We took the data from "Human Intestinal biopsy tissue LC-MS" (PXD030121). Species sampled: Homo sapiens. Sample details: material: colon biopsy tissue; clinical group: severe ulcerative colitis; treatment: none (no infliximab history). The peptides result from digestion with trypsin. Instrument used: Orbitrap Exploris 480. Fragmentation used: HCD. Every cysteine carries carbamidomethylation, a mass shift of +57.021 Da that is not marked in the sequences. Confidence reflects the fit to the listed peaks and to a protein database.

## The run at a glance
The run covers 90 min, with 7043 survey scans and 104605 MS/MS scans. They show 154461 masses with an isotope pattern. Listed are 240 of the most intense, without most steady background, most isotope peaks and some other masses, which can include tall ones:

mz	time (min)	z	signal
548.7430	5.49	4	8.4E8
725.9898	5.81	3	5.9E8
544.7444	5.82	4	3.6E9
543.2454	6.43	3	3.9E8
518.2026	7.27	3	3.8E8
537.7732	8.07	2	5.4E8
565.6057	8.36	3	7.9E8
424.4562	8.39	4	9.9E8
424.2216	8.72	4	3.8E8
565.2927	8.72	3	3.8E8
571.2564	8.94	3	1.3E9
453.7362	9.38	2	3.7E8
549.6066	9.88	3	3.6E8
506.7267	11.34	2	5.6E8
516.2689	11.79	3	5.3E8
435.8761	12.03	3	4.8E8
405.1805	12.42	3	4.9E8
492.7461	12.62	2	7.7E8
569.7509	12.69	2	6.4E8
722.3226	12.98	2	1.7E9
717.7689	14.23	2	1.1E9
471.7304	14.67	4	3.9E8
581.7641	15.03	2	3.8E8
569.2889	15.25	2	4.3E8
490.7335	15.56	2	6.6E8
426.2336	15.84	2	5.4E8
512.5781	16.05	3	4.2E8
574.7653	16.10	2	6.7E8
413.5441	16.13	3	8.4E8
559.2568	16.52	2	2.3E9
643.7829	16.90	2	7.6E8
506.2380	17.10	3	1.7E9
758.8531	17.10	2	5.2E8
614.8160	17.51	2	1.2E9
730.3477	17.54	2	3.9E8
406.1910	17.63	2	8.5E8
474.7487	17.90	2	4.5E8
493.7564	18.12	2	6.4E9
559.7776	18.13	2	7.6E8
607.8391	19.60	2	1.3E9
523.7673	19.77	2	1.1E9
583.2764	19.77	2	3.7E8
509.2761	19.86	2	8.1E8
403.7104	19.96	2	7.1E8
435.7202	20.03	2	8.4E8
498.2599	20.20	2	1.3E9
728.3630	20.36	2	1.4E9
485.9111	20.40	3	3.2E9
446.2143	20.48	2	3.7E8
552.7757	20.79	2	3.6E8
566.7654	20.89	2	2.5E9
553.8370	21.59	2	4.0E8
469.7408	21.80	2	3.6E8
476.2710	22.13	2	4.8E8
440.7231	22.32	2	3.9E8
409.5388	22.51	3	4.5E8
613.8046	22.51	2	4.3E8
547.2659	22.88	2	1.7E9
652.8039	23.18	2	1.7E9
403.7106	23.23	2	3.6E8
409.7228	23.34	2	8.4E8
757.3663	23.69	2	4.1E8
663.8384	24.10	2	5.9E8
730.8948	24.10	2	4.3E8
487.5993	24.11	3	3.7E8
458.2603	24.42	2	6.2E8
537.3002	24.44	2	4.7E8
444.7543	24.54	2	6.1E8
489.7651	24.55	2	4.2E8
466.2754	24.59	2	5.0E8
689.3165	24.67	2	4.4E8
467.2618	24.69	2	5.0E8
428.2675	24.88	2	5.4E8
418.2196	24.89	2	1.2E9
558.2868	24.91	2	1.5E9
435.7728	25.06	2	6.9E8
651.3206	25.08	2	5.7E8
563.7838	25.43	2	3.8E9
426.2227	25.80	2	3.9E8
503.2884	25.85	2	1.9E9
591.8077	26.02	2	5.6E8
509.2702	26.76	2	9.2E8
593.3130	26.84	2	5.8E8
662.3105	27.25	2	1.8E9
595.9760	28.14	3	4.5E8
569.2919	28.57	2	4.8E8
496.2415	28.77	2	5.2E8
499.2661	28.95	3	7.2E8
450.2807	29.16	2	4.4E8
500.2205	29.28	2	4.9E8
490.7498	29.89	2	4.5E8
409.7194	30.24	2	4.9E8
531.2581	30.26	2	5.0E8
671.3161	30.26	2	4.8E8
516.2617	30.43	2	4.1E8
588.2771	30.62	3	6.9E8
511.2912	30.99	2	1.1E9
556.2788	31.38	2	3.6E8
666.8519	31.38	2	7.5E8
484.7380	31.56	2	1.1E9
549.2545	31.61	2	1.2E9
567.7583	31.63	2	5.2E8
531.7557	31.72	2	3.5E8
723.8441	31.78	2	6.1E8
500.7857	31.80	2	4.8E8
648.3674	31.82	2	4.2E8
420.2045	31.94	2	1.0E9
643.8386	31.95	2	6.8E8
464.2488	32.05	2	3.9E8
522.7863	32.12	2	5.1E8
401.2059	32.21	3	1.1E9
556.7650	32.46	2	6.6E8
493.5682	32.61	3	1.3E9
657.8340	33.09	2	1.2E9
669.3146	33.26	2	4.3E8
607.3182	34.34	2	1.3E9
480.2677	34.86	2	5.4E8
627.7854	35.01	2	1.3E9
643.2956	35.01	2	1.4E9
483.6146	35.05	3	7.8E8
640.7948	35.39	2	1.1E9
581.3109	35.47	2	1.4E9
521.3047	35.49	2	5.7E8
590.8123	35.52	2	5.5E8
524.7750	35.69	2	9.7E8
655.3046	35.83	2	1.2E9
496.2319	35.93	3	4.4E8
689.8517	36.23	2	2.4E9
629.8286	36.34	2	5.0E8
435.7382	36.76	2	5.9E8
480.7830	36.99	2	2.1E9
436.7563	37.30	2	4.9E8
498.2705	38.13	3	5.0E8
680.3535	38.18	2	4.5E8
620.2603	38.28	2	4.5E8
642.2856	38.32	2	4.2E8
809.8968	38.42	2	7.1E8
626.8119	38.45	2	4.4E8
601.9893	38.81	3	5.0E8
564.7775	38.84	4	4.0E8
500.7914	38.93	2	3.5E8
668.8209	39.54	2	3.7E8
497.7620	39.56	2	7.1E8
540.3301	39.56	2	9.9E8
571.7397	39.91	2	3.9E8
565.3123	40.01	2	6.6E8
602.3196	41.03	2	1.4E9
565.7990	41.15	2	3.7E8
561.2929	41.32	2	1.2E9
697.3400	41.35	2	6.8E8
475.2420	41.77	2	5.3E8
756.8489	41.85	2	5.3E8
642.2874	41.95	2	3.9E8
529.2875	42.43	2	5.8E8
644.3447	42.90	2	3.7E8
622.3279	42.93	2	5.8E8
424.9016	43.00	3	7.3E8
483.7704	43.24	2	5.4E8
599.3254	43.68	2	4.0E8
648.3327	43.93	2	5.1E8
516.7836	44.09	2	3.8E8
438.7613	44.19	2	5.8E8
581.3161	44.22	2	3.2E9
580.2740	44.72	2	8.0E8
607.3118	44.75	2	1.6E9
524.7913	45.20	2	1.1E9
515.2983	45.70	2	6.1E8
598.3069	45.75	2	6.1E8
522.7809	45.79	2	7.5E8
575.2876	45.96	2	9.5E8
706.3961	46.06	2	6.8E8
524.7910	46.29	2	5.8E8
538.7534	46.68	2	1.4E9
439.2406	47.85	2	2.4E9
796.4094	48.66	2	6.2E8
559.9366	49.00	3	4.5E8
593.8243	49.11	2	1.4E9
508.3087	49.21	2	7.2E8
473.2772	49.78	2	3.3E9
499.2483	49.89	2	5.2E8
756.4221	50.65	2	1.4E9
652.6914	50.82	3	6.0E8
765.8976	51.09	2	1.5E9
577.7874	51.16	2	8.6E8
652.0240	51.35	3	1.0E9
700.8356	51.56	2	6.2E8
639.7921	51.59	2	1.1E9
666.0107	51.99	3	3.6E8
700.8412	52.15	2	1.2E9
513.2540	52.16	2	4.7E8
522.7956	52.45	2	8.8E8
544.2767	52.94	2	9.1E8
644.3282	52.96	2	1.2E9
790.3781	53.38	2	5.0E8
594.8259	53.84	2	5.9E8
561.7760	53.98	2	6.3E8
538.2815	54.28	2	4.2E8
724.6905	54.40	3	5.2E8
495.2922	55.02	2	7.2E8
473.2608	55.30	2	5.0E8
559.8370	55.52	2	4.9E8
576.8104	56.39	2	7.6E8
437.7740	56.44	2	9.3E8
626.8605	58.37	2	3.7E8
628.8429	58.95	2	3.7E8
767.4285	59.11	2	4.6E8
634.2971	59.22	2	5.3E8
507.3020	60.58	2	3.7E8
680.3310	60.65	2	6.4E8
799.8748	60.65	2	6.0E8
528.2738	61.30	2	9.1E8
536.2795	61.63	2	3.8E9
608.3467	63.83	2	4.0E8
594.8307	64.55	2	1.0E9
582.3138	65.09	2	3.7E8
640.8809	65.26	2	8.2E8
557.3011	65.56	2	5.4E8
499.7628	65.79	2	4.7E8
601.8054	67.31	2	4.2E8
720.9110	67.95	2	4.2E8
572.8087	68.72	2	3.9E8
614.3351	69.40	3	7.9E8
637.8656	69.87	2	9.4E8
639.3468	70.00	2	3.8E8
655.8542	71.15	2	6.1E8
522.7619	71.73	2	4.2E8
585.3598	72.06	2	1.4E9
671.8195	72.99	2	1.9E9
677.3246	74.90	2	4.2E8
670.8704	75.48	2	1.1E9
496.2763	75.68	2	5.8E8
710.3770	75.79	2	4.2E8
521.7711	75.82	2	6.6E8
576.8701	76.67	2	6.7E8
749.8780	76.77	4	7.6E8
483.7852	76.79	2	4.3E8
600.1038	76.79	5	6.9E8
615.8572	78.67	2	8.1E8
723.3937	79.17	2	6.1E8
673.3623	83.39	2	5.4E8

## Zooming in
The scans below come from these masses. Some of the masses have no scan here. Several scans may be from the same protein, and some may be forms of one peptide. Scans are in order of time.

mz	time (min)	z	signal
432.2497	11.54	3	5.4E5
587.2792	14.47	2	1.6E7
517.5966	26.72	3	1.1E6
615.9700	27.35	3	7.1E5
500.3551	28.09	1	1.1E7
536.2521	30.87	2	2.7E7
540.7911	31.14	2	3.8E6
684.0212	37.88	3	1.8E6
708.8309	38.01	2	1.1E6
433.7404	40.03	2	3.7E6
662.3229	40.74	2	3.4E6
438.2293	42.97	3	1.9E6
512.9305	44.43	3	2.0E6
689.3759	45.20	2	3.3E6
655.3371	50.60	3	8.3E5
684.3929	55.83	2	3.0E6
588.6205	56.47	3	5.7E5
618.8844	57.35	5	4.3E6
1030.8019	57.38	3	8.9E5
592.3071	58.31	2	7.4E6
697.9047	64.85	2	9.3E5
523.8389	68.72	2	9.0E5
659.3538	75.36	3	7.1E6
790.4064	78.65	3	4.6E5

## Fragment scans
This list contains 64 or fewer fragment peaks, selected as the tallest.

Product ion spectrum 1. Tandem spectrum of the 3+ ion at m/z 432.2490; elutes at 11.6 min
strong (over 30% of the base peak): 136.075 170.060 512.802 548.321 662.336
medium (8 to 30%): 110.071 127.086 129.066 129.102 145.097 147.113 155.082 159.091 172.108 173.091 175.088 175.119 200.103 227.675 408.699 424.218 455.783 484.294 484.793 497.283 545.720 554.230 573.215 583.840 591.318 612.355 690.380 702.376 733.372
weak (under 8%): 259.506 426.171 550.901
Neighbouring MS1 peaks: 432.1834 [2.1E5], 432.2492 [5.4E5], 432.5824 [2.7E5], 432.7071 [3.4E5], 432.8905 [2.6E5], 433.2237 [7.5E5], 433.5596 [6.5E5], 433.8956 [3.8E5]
Best hit: not identified

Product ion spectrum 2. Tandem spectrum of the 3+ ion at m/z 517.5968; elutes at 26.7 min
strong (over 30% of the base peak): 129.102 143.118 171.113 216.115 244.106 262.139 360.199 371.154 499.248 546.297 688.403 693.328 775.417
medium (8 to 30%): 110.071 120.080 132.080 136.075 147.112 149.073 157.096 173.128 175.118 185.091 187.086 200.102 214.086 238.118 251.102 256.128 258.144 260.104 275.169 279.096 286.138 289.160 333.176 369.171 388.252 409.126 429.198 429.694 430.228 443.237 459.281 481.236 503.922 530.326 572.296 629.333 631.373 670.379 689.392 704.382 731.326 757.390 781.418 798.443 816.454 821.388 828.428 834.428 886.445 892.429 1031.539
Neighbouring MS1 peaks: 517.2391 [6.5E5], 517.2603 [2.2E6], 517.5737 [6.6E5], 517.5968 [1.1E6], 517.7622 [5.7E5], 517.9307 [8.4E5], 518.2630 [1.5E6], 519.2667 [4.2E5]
Best hit: GLDYASQQGTAALQK (99%)
Ion assignments: [(129.102, "y1-H2O+"), (136.075, "imm Y"), (143.118, "a2+"), (147.112, "y1+"), (171.113, "b2+"), (258.144, "a3+"), (275.169, "y2+"), (286.138, "b3+"), (388.252, "y3+"), (459.281, "y4+"), (530.326, "y5+"), (631.373, "y6+"), (670.379, "y7-H2O+"), (688.403, "y7+"), (798.443, "y8-H2O+"), (816.454, "y8+"), (1031.539, "y10+")]

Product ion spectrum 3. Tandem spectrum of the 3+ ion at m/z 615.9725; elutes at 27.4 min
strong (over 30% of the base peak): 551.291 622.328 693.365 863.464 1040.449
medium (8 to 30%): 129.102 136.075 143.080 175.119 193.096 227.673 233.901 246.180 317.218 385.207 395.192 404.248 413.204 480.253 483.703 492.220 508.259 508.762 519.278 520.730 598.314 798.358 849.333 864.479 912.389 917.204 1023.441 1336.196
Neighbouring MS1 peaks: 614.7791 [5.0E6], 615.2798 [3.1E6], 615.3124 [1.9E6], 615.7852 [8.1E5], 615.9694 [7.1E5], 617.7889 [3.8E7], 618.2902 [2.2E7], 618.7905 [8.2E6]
Best hit: HLVCSSGGNAGIAAAYAAR (99%)
Ion assignments: [(136.075, "imm Y"), (143.080, "int(AA)"), (175.119, "y1+"), (480.253, "y4+"), (483.703, "b10-NH3++"), (492.220, "b10++"), (520.730, "b11++"), (551.291, "y5+"), (622.328, "y6+"), (693.365, "y7+"), (798.358, "b8+"), (863.464, "y9+"), (912.389, "b9+"), (1040.449, "b11+")]

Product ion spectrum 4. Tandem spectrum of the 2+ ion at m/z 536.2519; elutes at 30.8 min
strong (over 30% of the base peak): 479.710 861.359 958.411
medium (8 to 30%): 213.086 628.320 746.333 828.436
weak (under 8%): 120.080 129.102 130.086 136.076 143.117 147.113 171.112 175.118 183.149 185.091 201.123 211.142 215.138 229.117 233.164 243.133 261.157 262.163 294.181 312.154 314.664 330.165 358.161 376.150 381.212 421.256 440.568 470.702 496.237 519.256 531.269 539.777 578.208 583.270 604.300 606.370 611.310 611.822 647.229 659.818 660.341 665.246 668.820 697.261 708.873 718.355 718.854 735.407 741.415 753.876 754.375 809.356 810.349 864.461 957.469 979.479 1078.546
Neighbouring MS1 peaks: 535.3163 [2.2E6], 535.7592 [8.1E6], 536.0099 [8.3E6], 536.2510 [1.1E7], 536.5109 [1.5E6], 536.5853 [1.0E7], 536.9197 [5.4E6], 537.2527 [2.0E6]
Best hit: IPDYSDSFK (99%)
Ion assignments: [(120.080, "imm F"), (129.102, "y1-H2O+"), (130.086, "y1-NH3+"), (136.076, "imm Y"), (147.113, "y1+"), (183.149, "a2+"), (185.091, "int(PD-CO)"), (211.142, "b2+"), (213.086, "int(PD)"), (294.181, "y2+"), (376.150, "int(PDY)"), (381.212, "y3+"), (470.702, "y8-H2O++"), (479.710, "y8++"), (496.237, "y4+"), (578.208, "int(PDYSD)"), (583.270, "y5+"), (746.333, "y6+"), (861.359, "y7+"), (958.411, "y8+")]

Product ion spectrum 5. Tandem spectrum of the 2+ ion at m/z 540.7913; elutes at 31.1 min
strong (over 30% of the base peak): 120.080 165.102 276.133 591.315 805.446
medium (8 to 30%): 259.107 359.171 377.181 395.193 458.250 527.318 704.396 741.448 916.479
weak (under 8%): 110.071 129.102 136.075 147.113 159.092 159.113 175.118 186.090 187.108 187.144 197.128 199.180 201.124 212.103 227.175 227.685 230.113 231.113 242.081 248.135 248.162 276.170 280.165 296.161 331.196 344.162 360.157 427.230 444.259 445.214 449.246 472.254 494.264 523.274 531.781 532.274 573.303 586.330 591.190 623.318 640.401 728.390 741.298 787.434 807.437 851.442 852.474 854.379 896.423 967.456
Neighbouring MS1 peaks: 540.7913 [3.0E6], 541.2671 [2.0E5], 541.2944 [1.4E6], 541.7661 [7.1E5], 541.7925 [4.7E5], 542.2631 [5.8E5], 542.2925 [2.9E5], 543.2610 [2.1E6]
Best hit: FQTLPVM[Oxidation]TK (99%)
Ion assignments: [(120.080, "imm F"), (129.102, "y1-H2O+"), (147.113, "y1+"), (197.128, "int(PV)"), (212.103, "int(QT-H2O)"), (230.113, "int(QT)"), (248.135, "a2+"), (248.162, "y2+"), (259.107, "b2-NH3+"), (276.133, "b2+"), (296.161, "y5++"), (331.196, "y3-CH4SO+"), (344.162, "int(PVM[Oxidation])"), (359.171, "b3-H2O+"), (360.157, "b3-NH3+"), (377.181, "b3+"), (395.193, "y3+"), (458.250, "y8-H2O++"), (472.254, "b4-H2O+"), (494.264, "y4+"), (527.318, "y5-CH4SO+"), (531.781, "parent-H2O++"), (532.274, "parent-NH3++"), (573.303, "y5-H2O+"), (591.315, "y5+"), (640.401, "y6-CH4SO+"), (704.396, "y6+"), (741.448, "y7-CH4SO+"), (787.434, "y7-H2O+"), (805.446, "y7+"), (916.479, "y8-NH3+")]

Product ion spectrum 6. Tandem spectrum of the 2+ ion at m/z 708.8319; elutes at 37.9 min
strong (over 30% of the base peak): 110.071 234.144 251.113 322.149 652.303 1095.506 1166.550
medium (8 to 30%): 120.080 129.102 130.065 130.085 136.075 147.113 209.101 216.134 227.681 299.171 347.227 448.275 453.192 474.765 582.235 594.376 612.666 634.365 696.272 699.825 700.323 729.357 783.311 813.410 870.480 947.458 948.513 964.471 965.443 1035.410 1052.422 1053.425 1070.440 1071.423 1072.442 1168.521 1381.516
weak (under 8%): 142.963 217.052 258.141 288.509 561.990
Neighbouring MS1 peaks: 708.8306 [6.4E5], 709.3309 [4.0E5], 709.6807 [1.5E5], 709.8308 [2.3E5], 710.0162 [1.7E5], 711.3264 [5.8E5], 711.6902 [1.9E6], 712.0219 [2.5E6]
Best hit: [Acetyl]-AHAMENSWTISK (99%)
Ion assignments: [(110.071, "imm H"), (129.102, "y1-H2O+"), (130.085, "y1-NH3+"), (147.113, "y1+"), (209.101, "int(HA)"), (216.134, "y2-H2O+"), (234.144, "y2+"), (251.113, "b2+"), (322.149, "b3+"), (347.227, "y3+"), (448.275, "y4+"), (453.192, "b4+"), (582.235, "b5+"), (634.365, "y5+"), (652.303, "y11++"), (696.272, "b6+"), (699.825, "parent-H2O++"), (700.323, "parent-NH3++"), (783.311, "b7+"), (947.458, "y8-NH3+"), (964.471, "y8+"), (1052.422, "b9-H2O+"), (1053.425, "b9-NH3+"), (1070.440, "b9+"), (1095.506, "y9+"), (1166.550, "y10+")]

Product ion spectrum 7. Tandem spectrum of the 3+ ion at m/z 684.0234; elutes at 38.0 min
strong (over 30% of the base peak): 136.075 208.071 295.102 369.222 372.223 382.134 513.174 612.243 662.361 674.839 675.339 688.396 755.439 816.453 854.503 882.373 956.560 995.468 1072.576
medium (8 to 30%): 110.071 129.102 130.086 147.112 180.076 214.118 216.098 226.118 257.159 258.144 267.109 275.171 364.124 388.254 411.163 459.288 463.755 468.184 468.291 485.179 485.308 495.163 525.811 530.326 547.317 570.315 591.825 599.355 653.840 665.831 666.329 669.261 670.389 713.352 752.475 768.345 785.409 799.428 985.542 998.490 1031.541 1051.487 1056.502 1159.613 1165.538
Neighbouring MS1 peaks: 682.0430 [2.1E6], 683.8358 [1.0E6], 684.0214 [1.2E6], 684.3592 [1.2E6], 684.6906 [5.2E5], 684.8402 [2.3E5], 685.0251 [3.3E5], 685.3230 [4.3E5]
Best hit: ISQK[Carbamyl]GLDYASQQGTAALQK (45%); alternatively [Carbamyl]-ISQKGLDYASQQGTAALQK (40%)
Positional isomers that this scan does not fully resolve.
Ion assignments for the first candidate: [(129.102, "y1-H2O+"), (130.086, "y1-NH3+"), (136.075, "imm Y"), (147.112, "y1+"), (257.159, "y2-H2O+"), (258.144, "y2-NH3+"), (275.171, "y2+"), (388.254, "y3+"), (459.288, "y4+"), (463.755, "y9-H2O++"), (530.326, "y5+"), (670.389, "b6+"), (688.396, "y7+"), (785.409, "b7+"), (799.428, "y8-NH3+"), (816.453, "y8+"), (1031.541, "y10+")]

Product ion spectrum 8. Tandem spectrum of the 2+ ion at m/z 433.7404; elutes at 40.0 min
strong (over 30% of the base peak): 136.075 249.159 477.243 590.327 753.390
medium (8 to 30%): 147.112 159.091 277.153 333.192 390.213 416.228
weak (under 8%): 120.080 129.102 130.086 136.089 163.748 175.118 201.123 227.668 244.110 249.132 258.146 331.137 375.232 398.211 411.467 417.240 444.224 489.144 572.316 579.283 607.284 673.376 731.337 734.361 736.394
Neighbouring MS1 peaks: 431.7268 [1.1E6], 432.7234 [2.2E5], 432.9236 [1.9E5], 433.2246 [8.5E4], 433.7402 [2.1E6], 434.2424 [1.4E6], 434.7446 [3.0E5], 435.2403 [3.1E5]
Best hit: IYLSGWK (99%)
Ion assignments: [(129.102, "y1-H2O+"), (130.086, "y1-NH3+"), (136.075, "imm Y"), (147.112, "y1+"), (159.091, "imm W"), (201.123, "int(LS)"), (249.159, "a2+"), (258.146, "int(LSG)"), (277.153, "b2+"), (331.137, "int(SGW)"), (333.192, "y2+"), (390.213, "y3+"), (444.224, "int(LSGW)"), (477.243, "y4+"), (572.316, "y5-H2O+"), (590.327, "y5+"), (753.390, "y6+")]

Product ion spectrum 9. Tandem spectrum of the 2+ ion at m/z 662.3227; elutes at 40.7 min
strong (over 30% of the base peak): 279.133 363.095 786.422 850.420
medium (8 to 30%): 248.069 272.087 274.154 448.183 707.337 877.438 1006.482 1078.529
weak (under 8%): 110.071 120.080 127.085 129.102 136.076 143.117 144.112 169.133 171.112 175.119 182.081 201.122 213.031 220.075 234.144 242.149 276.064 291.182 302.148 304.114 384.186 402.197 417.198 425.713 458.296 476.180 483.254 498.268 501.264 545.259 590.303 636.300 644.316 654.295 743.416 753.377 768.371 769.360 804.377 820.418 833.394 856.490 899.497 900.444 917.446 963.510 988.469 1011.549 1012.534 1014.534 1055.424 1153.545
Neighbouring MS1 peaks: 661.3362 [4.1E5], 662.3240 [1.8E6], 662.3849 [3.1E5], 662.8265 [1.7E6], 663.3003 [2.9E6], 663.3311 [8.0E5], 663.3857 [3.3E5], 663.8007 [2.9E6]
Best hit: VTNSVSSELQPY (99%)
Ion assignments: [(136.076, "imm Y"), (182.081, "y1+"), (201.122, "b2+"), (279.133, "y2+"), (384.186, "b4-H2O+"), (402.197, "b4+"), (483.254, "b5-H2O+"), (501.264, "b5+"), (804.377, "b8+"), (917.446, "b9+")]

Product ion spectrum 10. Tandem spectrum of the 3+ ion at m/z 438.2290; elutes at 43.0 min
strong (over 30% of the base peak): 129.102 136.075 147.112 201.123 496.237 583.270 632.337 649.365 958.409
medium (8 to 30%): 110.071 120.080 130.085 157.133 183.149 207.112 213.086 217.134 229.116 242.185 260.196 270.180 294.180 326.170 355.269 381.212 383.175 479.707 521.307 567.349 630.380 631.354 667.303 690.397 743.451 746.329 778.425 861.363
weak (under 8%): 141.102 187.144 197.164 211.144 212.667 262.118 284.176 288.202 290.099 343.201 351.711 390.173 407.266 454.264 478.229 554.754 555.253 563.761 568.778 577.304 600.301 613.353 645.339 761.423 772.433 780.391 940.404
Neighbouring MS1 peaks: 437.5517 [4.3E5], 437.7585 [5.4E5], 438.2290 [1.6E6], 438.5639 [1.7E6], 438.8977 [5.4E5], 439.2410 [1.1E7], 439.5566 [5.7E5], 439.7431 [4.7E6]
Compared with scan 4, the neutral mass is about 241.18 Da heavier. Shared peaks include that scan's y2+, y3+, y4+, y5+, y6+, y7+, y8+ and y8++.
Best hit: IKIPDYSDSFK (99%)
Ion assignments: [(120.080, "imm F"), (129.102, "y1-H2O+"), (130.085, "y1-NH3+"), (136.075, "imm Y"), (147.112, "y1+"), (183.149, "int(IP-CO)"), (211.144, "int(IP)"), (213.086, "int(PD)"), (242.185, "b2+"), (284.176, "b5++"), (290.099, "int(SDS)"), (294.180, "y2+"), (326.170, "int(IPD)"), (355.269, "b3+"), (381.212, "y3+"), (454.264, "int(KIPD)"), (478.229, "y4-H2O+"), (479.707, "y8++"), (496.237, "y4+"), (567.349, "b5+"), (583.270, "y5+"), (600.301, "y10++"), (746.329, "y6+"), (861.363, "y7+"), (940.404, "y8-H2O+"), (958.409, "y8+")]

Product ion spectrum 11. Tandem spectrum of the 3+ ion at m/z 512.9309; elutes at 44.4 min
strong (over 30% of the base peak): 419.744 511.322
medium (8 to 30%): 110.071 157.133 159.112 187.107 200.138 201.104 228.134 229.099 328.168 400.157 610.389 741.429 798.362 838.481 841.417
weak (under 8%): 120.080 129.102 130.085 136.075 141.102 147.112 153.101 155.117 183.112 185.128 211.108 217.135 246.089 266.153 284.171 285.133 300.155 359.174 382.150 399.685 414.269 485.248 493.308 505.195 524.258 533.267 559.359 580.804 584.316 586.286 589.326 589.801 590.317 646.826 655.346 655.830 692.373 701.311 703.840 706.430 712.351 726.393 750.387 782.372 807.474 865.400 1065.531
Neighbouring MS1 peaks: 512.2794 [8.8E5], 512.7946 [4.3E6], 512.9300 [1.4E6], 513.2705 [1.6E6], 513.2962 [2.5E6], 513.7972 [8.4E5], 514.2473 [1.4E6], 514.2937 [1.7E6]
Best hit: LNMLSIDHLTDHK (99%)
Ion assignments: [(110.071, "imm H"), (129.102, "y1-H2O+"), (130.085, "y1-NH3+"), (147.112, "y1+"), (200.138, "a2+"), (211.108, "b2-NH3+"), (228.134, "b2+"), (284.171, "y2+"), (359.174, "b3+"), (524.258, "y9-H2O++"), (533.267, "y9++"), (580.804, "y10-H2O++"), (655.346, "b6-NH3+"), (703.840, "y12-NH3++"), (712.351, "y12++"), (750.387, "y6+"), (1065.531, "y9+")]

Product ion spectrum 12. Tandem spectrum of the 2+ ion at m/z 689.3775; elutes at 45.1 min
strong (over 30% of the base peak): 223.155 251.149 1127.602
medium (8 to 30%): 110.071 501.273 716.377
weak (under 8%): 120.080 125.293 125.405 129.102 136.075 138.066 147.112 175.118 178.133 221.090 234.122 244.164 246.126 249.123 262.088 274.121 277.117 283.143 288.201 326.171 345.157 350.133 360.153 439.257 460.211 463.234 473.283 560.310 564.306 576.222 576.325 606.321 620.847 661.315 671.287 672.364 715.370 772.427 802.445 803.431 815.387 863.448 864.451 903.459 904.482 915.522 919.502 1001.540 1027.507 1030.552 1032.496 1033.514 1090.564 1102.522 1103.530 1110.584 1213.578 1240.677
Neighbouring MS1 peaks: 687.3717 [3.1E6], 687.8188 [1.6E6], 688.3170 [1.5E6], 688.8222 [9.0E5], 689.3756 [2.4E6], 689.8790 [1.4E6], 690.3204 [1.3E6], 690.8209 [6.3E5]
Best hit: HLPDLIESGQLR (99%)
Ion assignments: [(110.071, "imm H"), (175.118, "y1+"), (223.155, "a2+"), (251.149, "b2+"), (288.201, "y2+"), (326.171, "int(LPD)"), (439.257, "int(LPDL)"), (463.234, "b4+"), (473.283, "y4+"), (560.310, "y5+"), (564.306, "y10++"), (620.847, "y11++"), (802.445, "y7+"), (915.522, "y8+"), (1030.552, "y9+"), (1090.564, "b10+"), (1110.584, "y10-NH3+"), (1127.602, "y10+"), (1240.677, "y11+")]

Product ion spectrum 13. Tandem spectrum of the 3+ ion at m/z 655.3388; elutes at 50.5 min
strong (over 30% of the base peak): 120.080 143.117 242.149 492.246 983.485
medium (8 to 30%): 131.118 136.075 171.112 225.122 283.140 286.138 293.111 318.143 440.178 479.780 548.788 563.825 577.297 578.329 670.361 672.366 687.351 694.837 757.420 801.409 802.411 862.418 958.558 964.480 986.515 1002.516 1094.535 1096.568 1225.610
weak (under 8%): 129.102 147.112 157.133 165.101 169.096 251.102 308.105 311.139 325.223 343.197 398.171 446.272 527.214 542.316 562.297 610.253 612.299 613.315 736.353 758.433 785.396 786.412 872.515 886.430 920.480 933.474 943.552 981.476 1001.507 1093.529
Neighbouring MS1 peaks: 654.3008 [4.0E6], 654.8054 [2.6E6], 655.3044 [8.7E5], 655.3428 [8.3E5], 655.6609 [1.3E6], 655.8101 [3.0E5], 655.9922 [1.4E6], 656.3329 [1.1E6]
Best hit: GLDYASQQGTAALQK[Carbamyl]ELK (30%); alternatively GLDYASQQGTAALQKELK[Carbamyl] (5%)
Positional isomers that this scan does not fully resolve.
Ion assignments for the first candidate: [(129.102, "y1-H2O+"), (136.075, "imm Y"), (143.117, "a2+"), (147.112, "y1+"), (171.112, "b2+"), (286.138, "b3+"), (670.361, "y12-H2O++"), (872.515, "y7+"), (943.552, "y8+")]

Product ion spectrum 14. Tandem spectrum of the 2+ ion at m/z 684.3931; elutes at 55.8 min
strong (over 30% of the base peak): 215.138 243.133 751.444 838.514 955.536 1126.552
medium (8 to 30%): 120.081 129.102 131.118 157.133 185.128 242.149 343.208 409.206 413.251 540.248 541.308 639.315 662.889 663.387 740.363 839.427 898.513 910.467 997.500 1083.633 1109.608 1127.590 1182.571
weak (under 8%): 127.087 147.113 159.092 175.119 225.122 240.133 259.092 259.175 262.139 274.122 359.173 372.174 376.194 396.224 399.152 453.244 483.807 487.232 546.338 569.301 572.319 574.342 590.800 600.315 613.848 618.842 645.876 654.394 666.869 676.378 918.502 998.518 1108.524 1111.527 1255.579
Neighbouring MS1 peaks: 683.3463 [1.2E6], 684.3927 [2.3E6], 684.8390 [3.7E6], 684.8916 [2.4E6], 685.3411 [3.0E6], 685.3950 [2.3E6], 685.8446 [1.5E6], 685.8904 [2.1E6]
Best hit: LQK[Carbamyl]GFPLPTPAR (90%)
Ion assignments: [(120.081, "imm F"), (175.119, "y1+"), (225.122, "b2-NH3+"), (242.149, "b2+"), (343.208, "y3+"), (396.224, "b3-NH3+"), (413.251, "b3+"), (453.244, "b4-NH3+"), (541.308, "y5+"), (600.315, "b5-NH3+"), (618.842, "y11-H2O++"), (654.394, "y6+"), (751.444, "y7+"), (898.513, "y8+"), (955.536, "y9+"), (1109.608, "y10-NH3+")]

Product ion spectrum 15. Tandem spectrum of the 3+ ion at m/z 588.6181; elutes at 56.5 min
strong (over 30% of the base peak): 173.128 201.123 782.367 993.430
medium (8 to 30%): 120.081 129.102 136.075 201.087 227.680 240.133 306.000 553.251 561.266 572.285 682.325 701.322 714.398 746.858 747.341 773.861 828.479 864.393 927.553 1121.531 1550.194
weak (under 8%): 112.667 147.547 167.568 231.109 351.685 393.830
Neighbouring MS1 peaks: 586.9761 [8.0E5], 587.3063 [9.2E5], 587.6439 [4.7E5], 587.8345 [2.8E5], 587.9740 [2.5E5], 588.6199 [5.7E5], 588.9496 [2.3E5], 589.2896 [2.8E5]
Best hit: SLAEIEKEYEYSFR (99%)
Ion assignments: [(120.081, "imm F"), (136.075, "imm Y"), (173.128, "a2+"), (201.087, "int(AE)"), (201.123, "b2+"), (561.266, "y8++"), (572.285, "y4+"), (682.325, "y10++"), (701.322, "y5+"), (746.858, "y11++"), (773.861, "y12-NH3++"), (782.367, "y12++"), (864.393, "y6+"), (993.430, "y7+"), (1121.531, "y8+")]

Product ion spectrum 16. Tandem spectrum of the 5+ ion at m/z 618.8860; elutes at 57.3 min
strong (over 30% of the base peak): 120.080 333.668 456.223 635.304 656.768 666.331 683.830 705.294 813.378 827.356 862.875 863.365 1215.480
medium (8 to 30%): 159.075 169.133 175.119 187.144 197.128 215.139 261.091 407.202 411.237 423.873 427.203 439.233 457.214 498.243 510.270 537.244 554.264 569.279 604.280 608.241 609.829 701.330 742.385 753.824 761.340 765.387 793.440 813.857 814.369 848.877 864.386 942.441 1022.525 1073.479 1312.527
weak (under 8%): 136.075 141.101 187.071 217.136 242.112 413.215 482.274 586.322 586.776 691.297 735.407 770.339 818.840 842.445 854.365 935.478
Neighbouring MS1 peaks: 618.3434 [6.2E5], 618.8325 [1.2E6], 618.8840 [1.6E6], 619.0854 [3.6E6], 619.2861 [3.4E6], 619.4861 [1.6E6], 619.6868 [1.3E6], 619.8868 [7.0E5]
Best hit: GEFYSENHHNPPPFAPPVMEFPAAHDR (99%)
Ion assignments: [(120.080, "imm F"), (136.075, "imm Y"), (159.075, "a2+"), (169.133, "int(PV-CO)"), (175.119, "y1+"), (187.071, "b2+"), (197.128, "int(PV)"), (261.091, "int(ME)"), (333.668, "y6++"), (407.202, "y7++"), (413.215, "int(PPFA)"), (423.873, "y11+++"), (427.203, "y3+"), (439.233, "int(PPPF)"), (456.223, "y12+++"), (498.243, "y4+"), (510.270, "int(PPPFA)"), (537.244, "y9++"), (554.264, "int(PPVME)"), (569.279, "y5+"), (586.776, "y10++"), (604.280, "int(PVMEF)"), (608.241, "b10++"), (635.304, "y11++"), (656.768, "b11++"), (666.331, "y6+"), (683.830, "y12++"), (701.330, "int(PPVMEF)"), (705.294, "b12++"), (753.824, "b13++"), (818.840, "b14-NH3++"), (827.356, "b14++"), (854.365, "b15-NH3++"), (862.875, "b15++"), (942.441, "y8+"), (1073.479, "y9+"), (1215.480, "b10+"), (1312.527, "b11+")]

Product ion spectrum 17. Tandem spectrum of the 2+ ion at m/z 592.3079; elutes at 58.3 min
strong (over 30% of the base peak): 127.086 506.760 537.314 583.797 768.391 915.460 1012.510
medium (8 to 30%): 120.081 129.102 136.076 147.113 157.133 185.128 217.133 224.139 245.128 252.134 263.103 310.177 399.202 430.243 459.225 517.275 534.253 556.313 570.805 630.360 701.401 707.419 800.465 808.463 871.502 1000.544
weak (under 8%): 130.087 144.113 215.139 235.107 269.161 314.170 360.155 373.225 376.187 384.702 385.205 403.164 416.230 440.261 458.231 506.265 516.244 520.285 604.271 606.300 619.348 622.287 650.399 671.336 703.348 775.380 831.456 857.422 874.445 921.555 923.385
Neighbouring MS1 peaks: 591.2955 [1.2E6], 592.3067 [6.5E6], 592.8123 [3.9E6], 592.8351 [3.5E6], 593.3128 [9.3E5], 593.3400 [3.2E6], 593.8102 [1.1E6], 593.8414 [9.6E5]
Best hit: K[Carbamyl]PFPDFVYK (85%)
Ion assignments: [(120.081, "imm F"), (129.102, "y1-H2O+"), (130.087, "y1-NH3+"), (136.076, "imm Y"), (144.113, "a1+"), (147.113, "y1+"), (217.133, "int(PF-CO)"), (235.107, "int(DF-CO)"), (245.128, "int(PF)"), (252.134, "b2-NH3+"), (263.103, "int(DF)"), (269.161, "b2+"), (310.177, "y2+"), (360.155, "int(FPD)"), (376.187, "y6-NH3++"), (384.702, "y6++"), (399.202, "b3-NH3+"), (416.230, "b3+"), (458.231, "y7++"), (459.225, "int(PDFV)"), (506.760, "y8++"), (556.313, "y4+"), (583.797, "parent-NH3++"), (622.287, "int(PDFVY)"), (671.336, "y5+"), (703.348, "int(PFPDFV)"), (768.391, "y6+"), (775.380, "b6+"), (857.422, "b7-NH3+"), (874.445, "b7+"), (915.460, "y7+"), (1012.510, "y8+")]

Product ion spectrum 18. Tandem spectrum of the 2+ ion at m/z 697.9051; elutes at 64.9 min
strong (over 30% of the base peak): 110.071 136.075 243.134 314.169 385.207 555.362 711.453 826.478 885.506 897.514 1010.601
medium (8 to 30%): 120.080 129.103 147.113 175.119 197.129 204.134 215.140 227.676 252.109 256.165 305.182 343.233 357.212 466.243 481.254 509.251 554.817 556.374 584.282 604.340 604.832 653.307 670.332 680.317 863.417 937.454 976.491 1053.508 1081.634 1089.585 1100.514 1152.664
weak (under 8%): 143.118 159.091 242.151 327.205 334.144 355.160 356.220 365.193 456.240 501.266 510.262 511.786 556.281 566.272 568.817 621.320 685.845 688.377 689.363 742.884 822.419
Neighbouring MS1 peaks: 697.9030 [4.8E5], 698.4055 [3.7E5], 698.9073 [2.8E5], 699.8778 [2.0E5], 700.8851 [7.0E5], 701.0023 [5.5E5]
Best hit: LEAALADGVPVALR (99%)
Ion assignments: [(175.119, "y1+"), (197.129, "int(VP)"), (215.140, "a2+"), (243.134, "b2+"), (256.165, "int(AAL)"), (314.169, "b3+"), (327.205, "int(AALA)"), (357.212, "a4+"), (385.207, "b4+"), (555.362, "y5+"), (711.453, "y7+"), (826.478, "y8+"), (897.514, "y9+"), (1010.601, "y10+"), (1081.634, "y11+"), (1089.585, "b12-H2O+"), (1152.664, "y12+")]

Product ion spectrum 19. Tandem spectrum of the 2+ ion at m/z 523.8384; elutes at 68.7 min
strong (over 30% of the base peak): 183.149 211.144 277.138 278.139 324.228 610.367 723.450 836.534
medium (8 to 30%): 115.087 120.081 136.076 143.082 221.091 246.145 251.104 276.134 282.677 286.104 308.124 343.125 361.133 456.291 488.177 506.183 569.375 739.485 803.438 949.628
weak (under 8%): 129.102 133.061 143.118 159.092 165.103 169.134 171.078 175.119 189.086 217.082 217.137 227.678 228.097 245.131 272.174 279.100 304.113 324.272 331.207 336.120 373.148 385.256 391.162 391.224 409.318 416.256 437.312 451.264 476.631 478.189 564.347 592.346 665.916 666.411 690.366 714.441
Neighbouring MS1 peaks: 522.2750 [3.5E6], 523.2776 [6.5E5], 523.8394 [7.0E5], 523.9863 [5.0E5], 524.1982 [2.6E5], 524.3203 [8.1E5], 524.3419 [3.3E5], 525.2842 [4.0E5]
Best hit: PLLLPLQPR (99%)
Ion assignments: [(175.119, "y1+"), (183.149, "a2+"), (211.144, "b2+"), (272.174, "y2+"), (324.228, "b3+"), (409.318, "a4+"), (437.312, "b4+"), (610.367, "y5+"), (723.450, "y6+"), (836.534, "y7+")]

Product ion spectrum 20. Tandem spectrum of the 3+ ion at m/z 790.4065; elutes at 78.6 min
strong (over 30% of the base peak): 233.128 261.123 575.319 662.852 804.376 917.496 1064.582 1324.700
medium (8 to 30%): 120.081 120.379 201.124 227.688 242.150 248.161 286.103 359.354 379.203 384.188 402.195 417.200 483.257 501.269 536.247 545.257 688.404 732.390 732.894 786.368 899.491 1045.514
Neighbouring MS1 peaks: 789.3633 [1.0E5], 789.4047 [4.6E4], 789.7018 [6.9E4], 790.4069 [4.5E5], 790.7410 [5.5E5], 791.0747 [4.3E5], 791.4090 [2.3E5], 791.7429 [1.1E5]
Against scan 9, the neutral mass is about 1045.57 Da heavier. Shared peaks include that scan's b2+, b4+, b5+ and b8+. Moved by the same mass: scan 9's y2+ to 1324.700 (y11+ here).
Best hit: VTNSVSSELQPYFQTLPVMTK (99%)
Ion assignments: [(120.081, "imm F"), (201.124, "b2+"), (233.128, "int(PY-CO)"), (242.150, "int(LQ)"), (248.161, "y2+"), (261.123, "int(PY)"), (379.203, "y3+"), (384.188, "b4-H2O+"), (402.195, "b4+"), (417.200, "int(SSEL)"), (483.257, "b5-H2O+"), (501.269, "b5+"), (536.247, "int(QPYF)"), (575.319, "y5+"), (662.852, "y11++"), (688.404, "y6+"), (786.368, "b8-H2O+"), (804.376, "b8+"), (899.491, "y8-H2O+"), (917.496, "y8+"), (1045.514, "b10+"), (1064.582, "y9+"), (1324.700, "y11+")]

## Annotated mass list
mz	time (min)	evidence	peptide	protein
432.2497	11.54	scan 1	unlabelled	-
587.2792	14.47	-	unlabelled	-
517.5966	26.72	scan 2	GLDYASQQGTAALQK	BPI
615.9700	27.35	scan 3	HLVCSSGGNAGIAAAYAAR	SDSL
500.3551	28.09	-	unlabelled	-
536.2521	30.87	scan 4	IPDYSDSFK	BPI
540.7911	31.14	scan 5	FQTLPVM[Oxidation]TK	BPI
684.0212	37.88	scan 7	ISQK[Carbamyl]GLDYASQQGTAALQK (site uncertain)	BPI
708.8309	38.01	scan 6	[Acetyl]-AHAMENSWTISK	IDO1
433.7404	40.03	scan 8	IYLSGWK	IDO1
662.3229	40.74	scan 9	VTNSVSSELQPY	BPI
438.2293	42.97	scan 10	IKIPDYSDSFK	BPI
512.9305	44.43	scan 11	LNMLSIDHLTDHK	IDO1
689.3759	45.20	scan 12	HLPDLIESGQLR	IDO1
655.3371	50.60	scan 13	GLDYASQQGTAALQK[Carbamyl]ELK (only a guess)	BPI, if the peptide is right
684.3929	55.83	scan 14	LQK[Carbamyl]GFPLPTPAR	BPI
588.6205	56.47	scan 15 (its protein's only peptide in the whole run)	SLAEIEKEYEYSFR	MVB12B (rests on one peptide)
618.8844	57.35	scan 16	GEFYSENHHNPPPFAPPVMEFPAAHDR	BPI
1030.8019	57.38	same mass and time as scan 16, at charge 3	GEFYSENHHNPPPFAPPVMEFPAAHDR	BPI
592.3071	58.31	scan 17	K[Carbamyl]PFPDFVYK	DPYSL2
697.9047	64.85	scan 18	LEAALADGVPVALR	AP5B1
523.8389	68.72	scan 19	PLLLPLQPR	AP5B1
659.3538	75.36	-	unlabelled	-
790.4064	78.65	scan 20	VTNSVSSELQPYFQTLPVMTK	BPI

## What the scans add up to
- Scans 2, 4, 5, 7, 9, 10, 14, 16 and 20: 9 peptides of Bactericidal permeability-increasing protein (BPI, P17213). These scans cover residues 40-58, 63-73, 209-229, 257-283 and 452-463 of its 487 residues. Scan 13 may belong here too.
- Scans 6, 8, 11 and 12: 4 peptides of Indoleamine 2,3-dioxygenase 1 (IDO1, P14902). These scans cover residues 2-13, 45-56, 62-74 and 232-238 of its 403 residues.
- Scans 18 and 19: 2 peptides of AP-5 complex subunit beta-1 (AP5B1, Q2VPB7). These scans cover residues 723-731 and 844-857 of its 878 residues.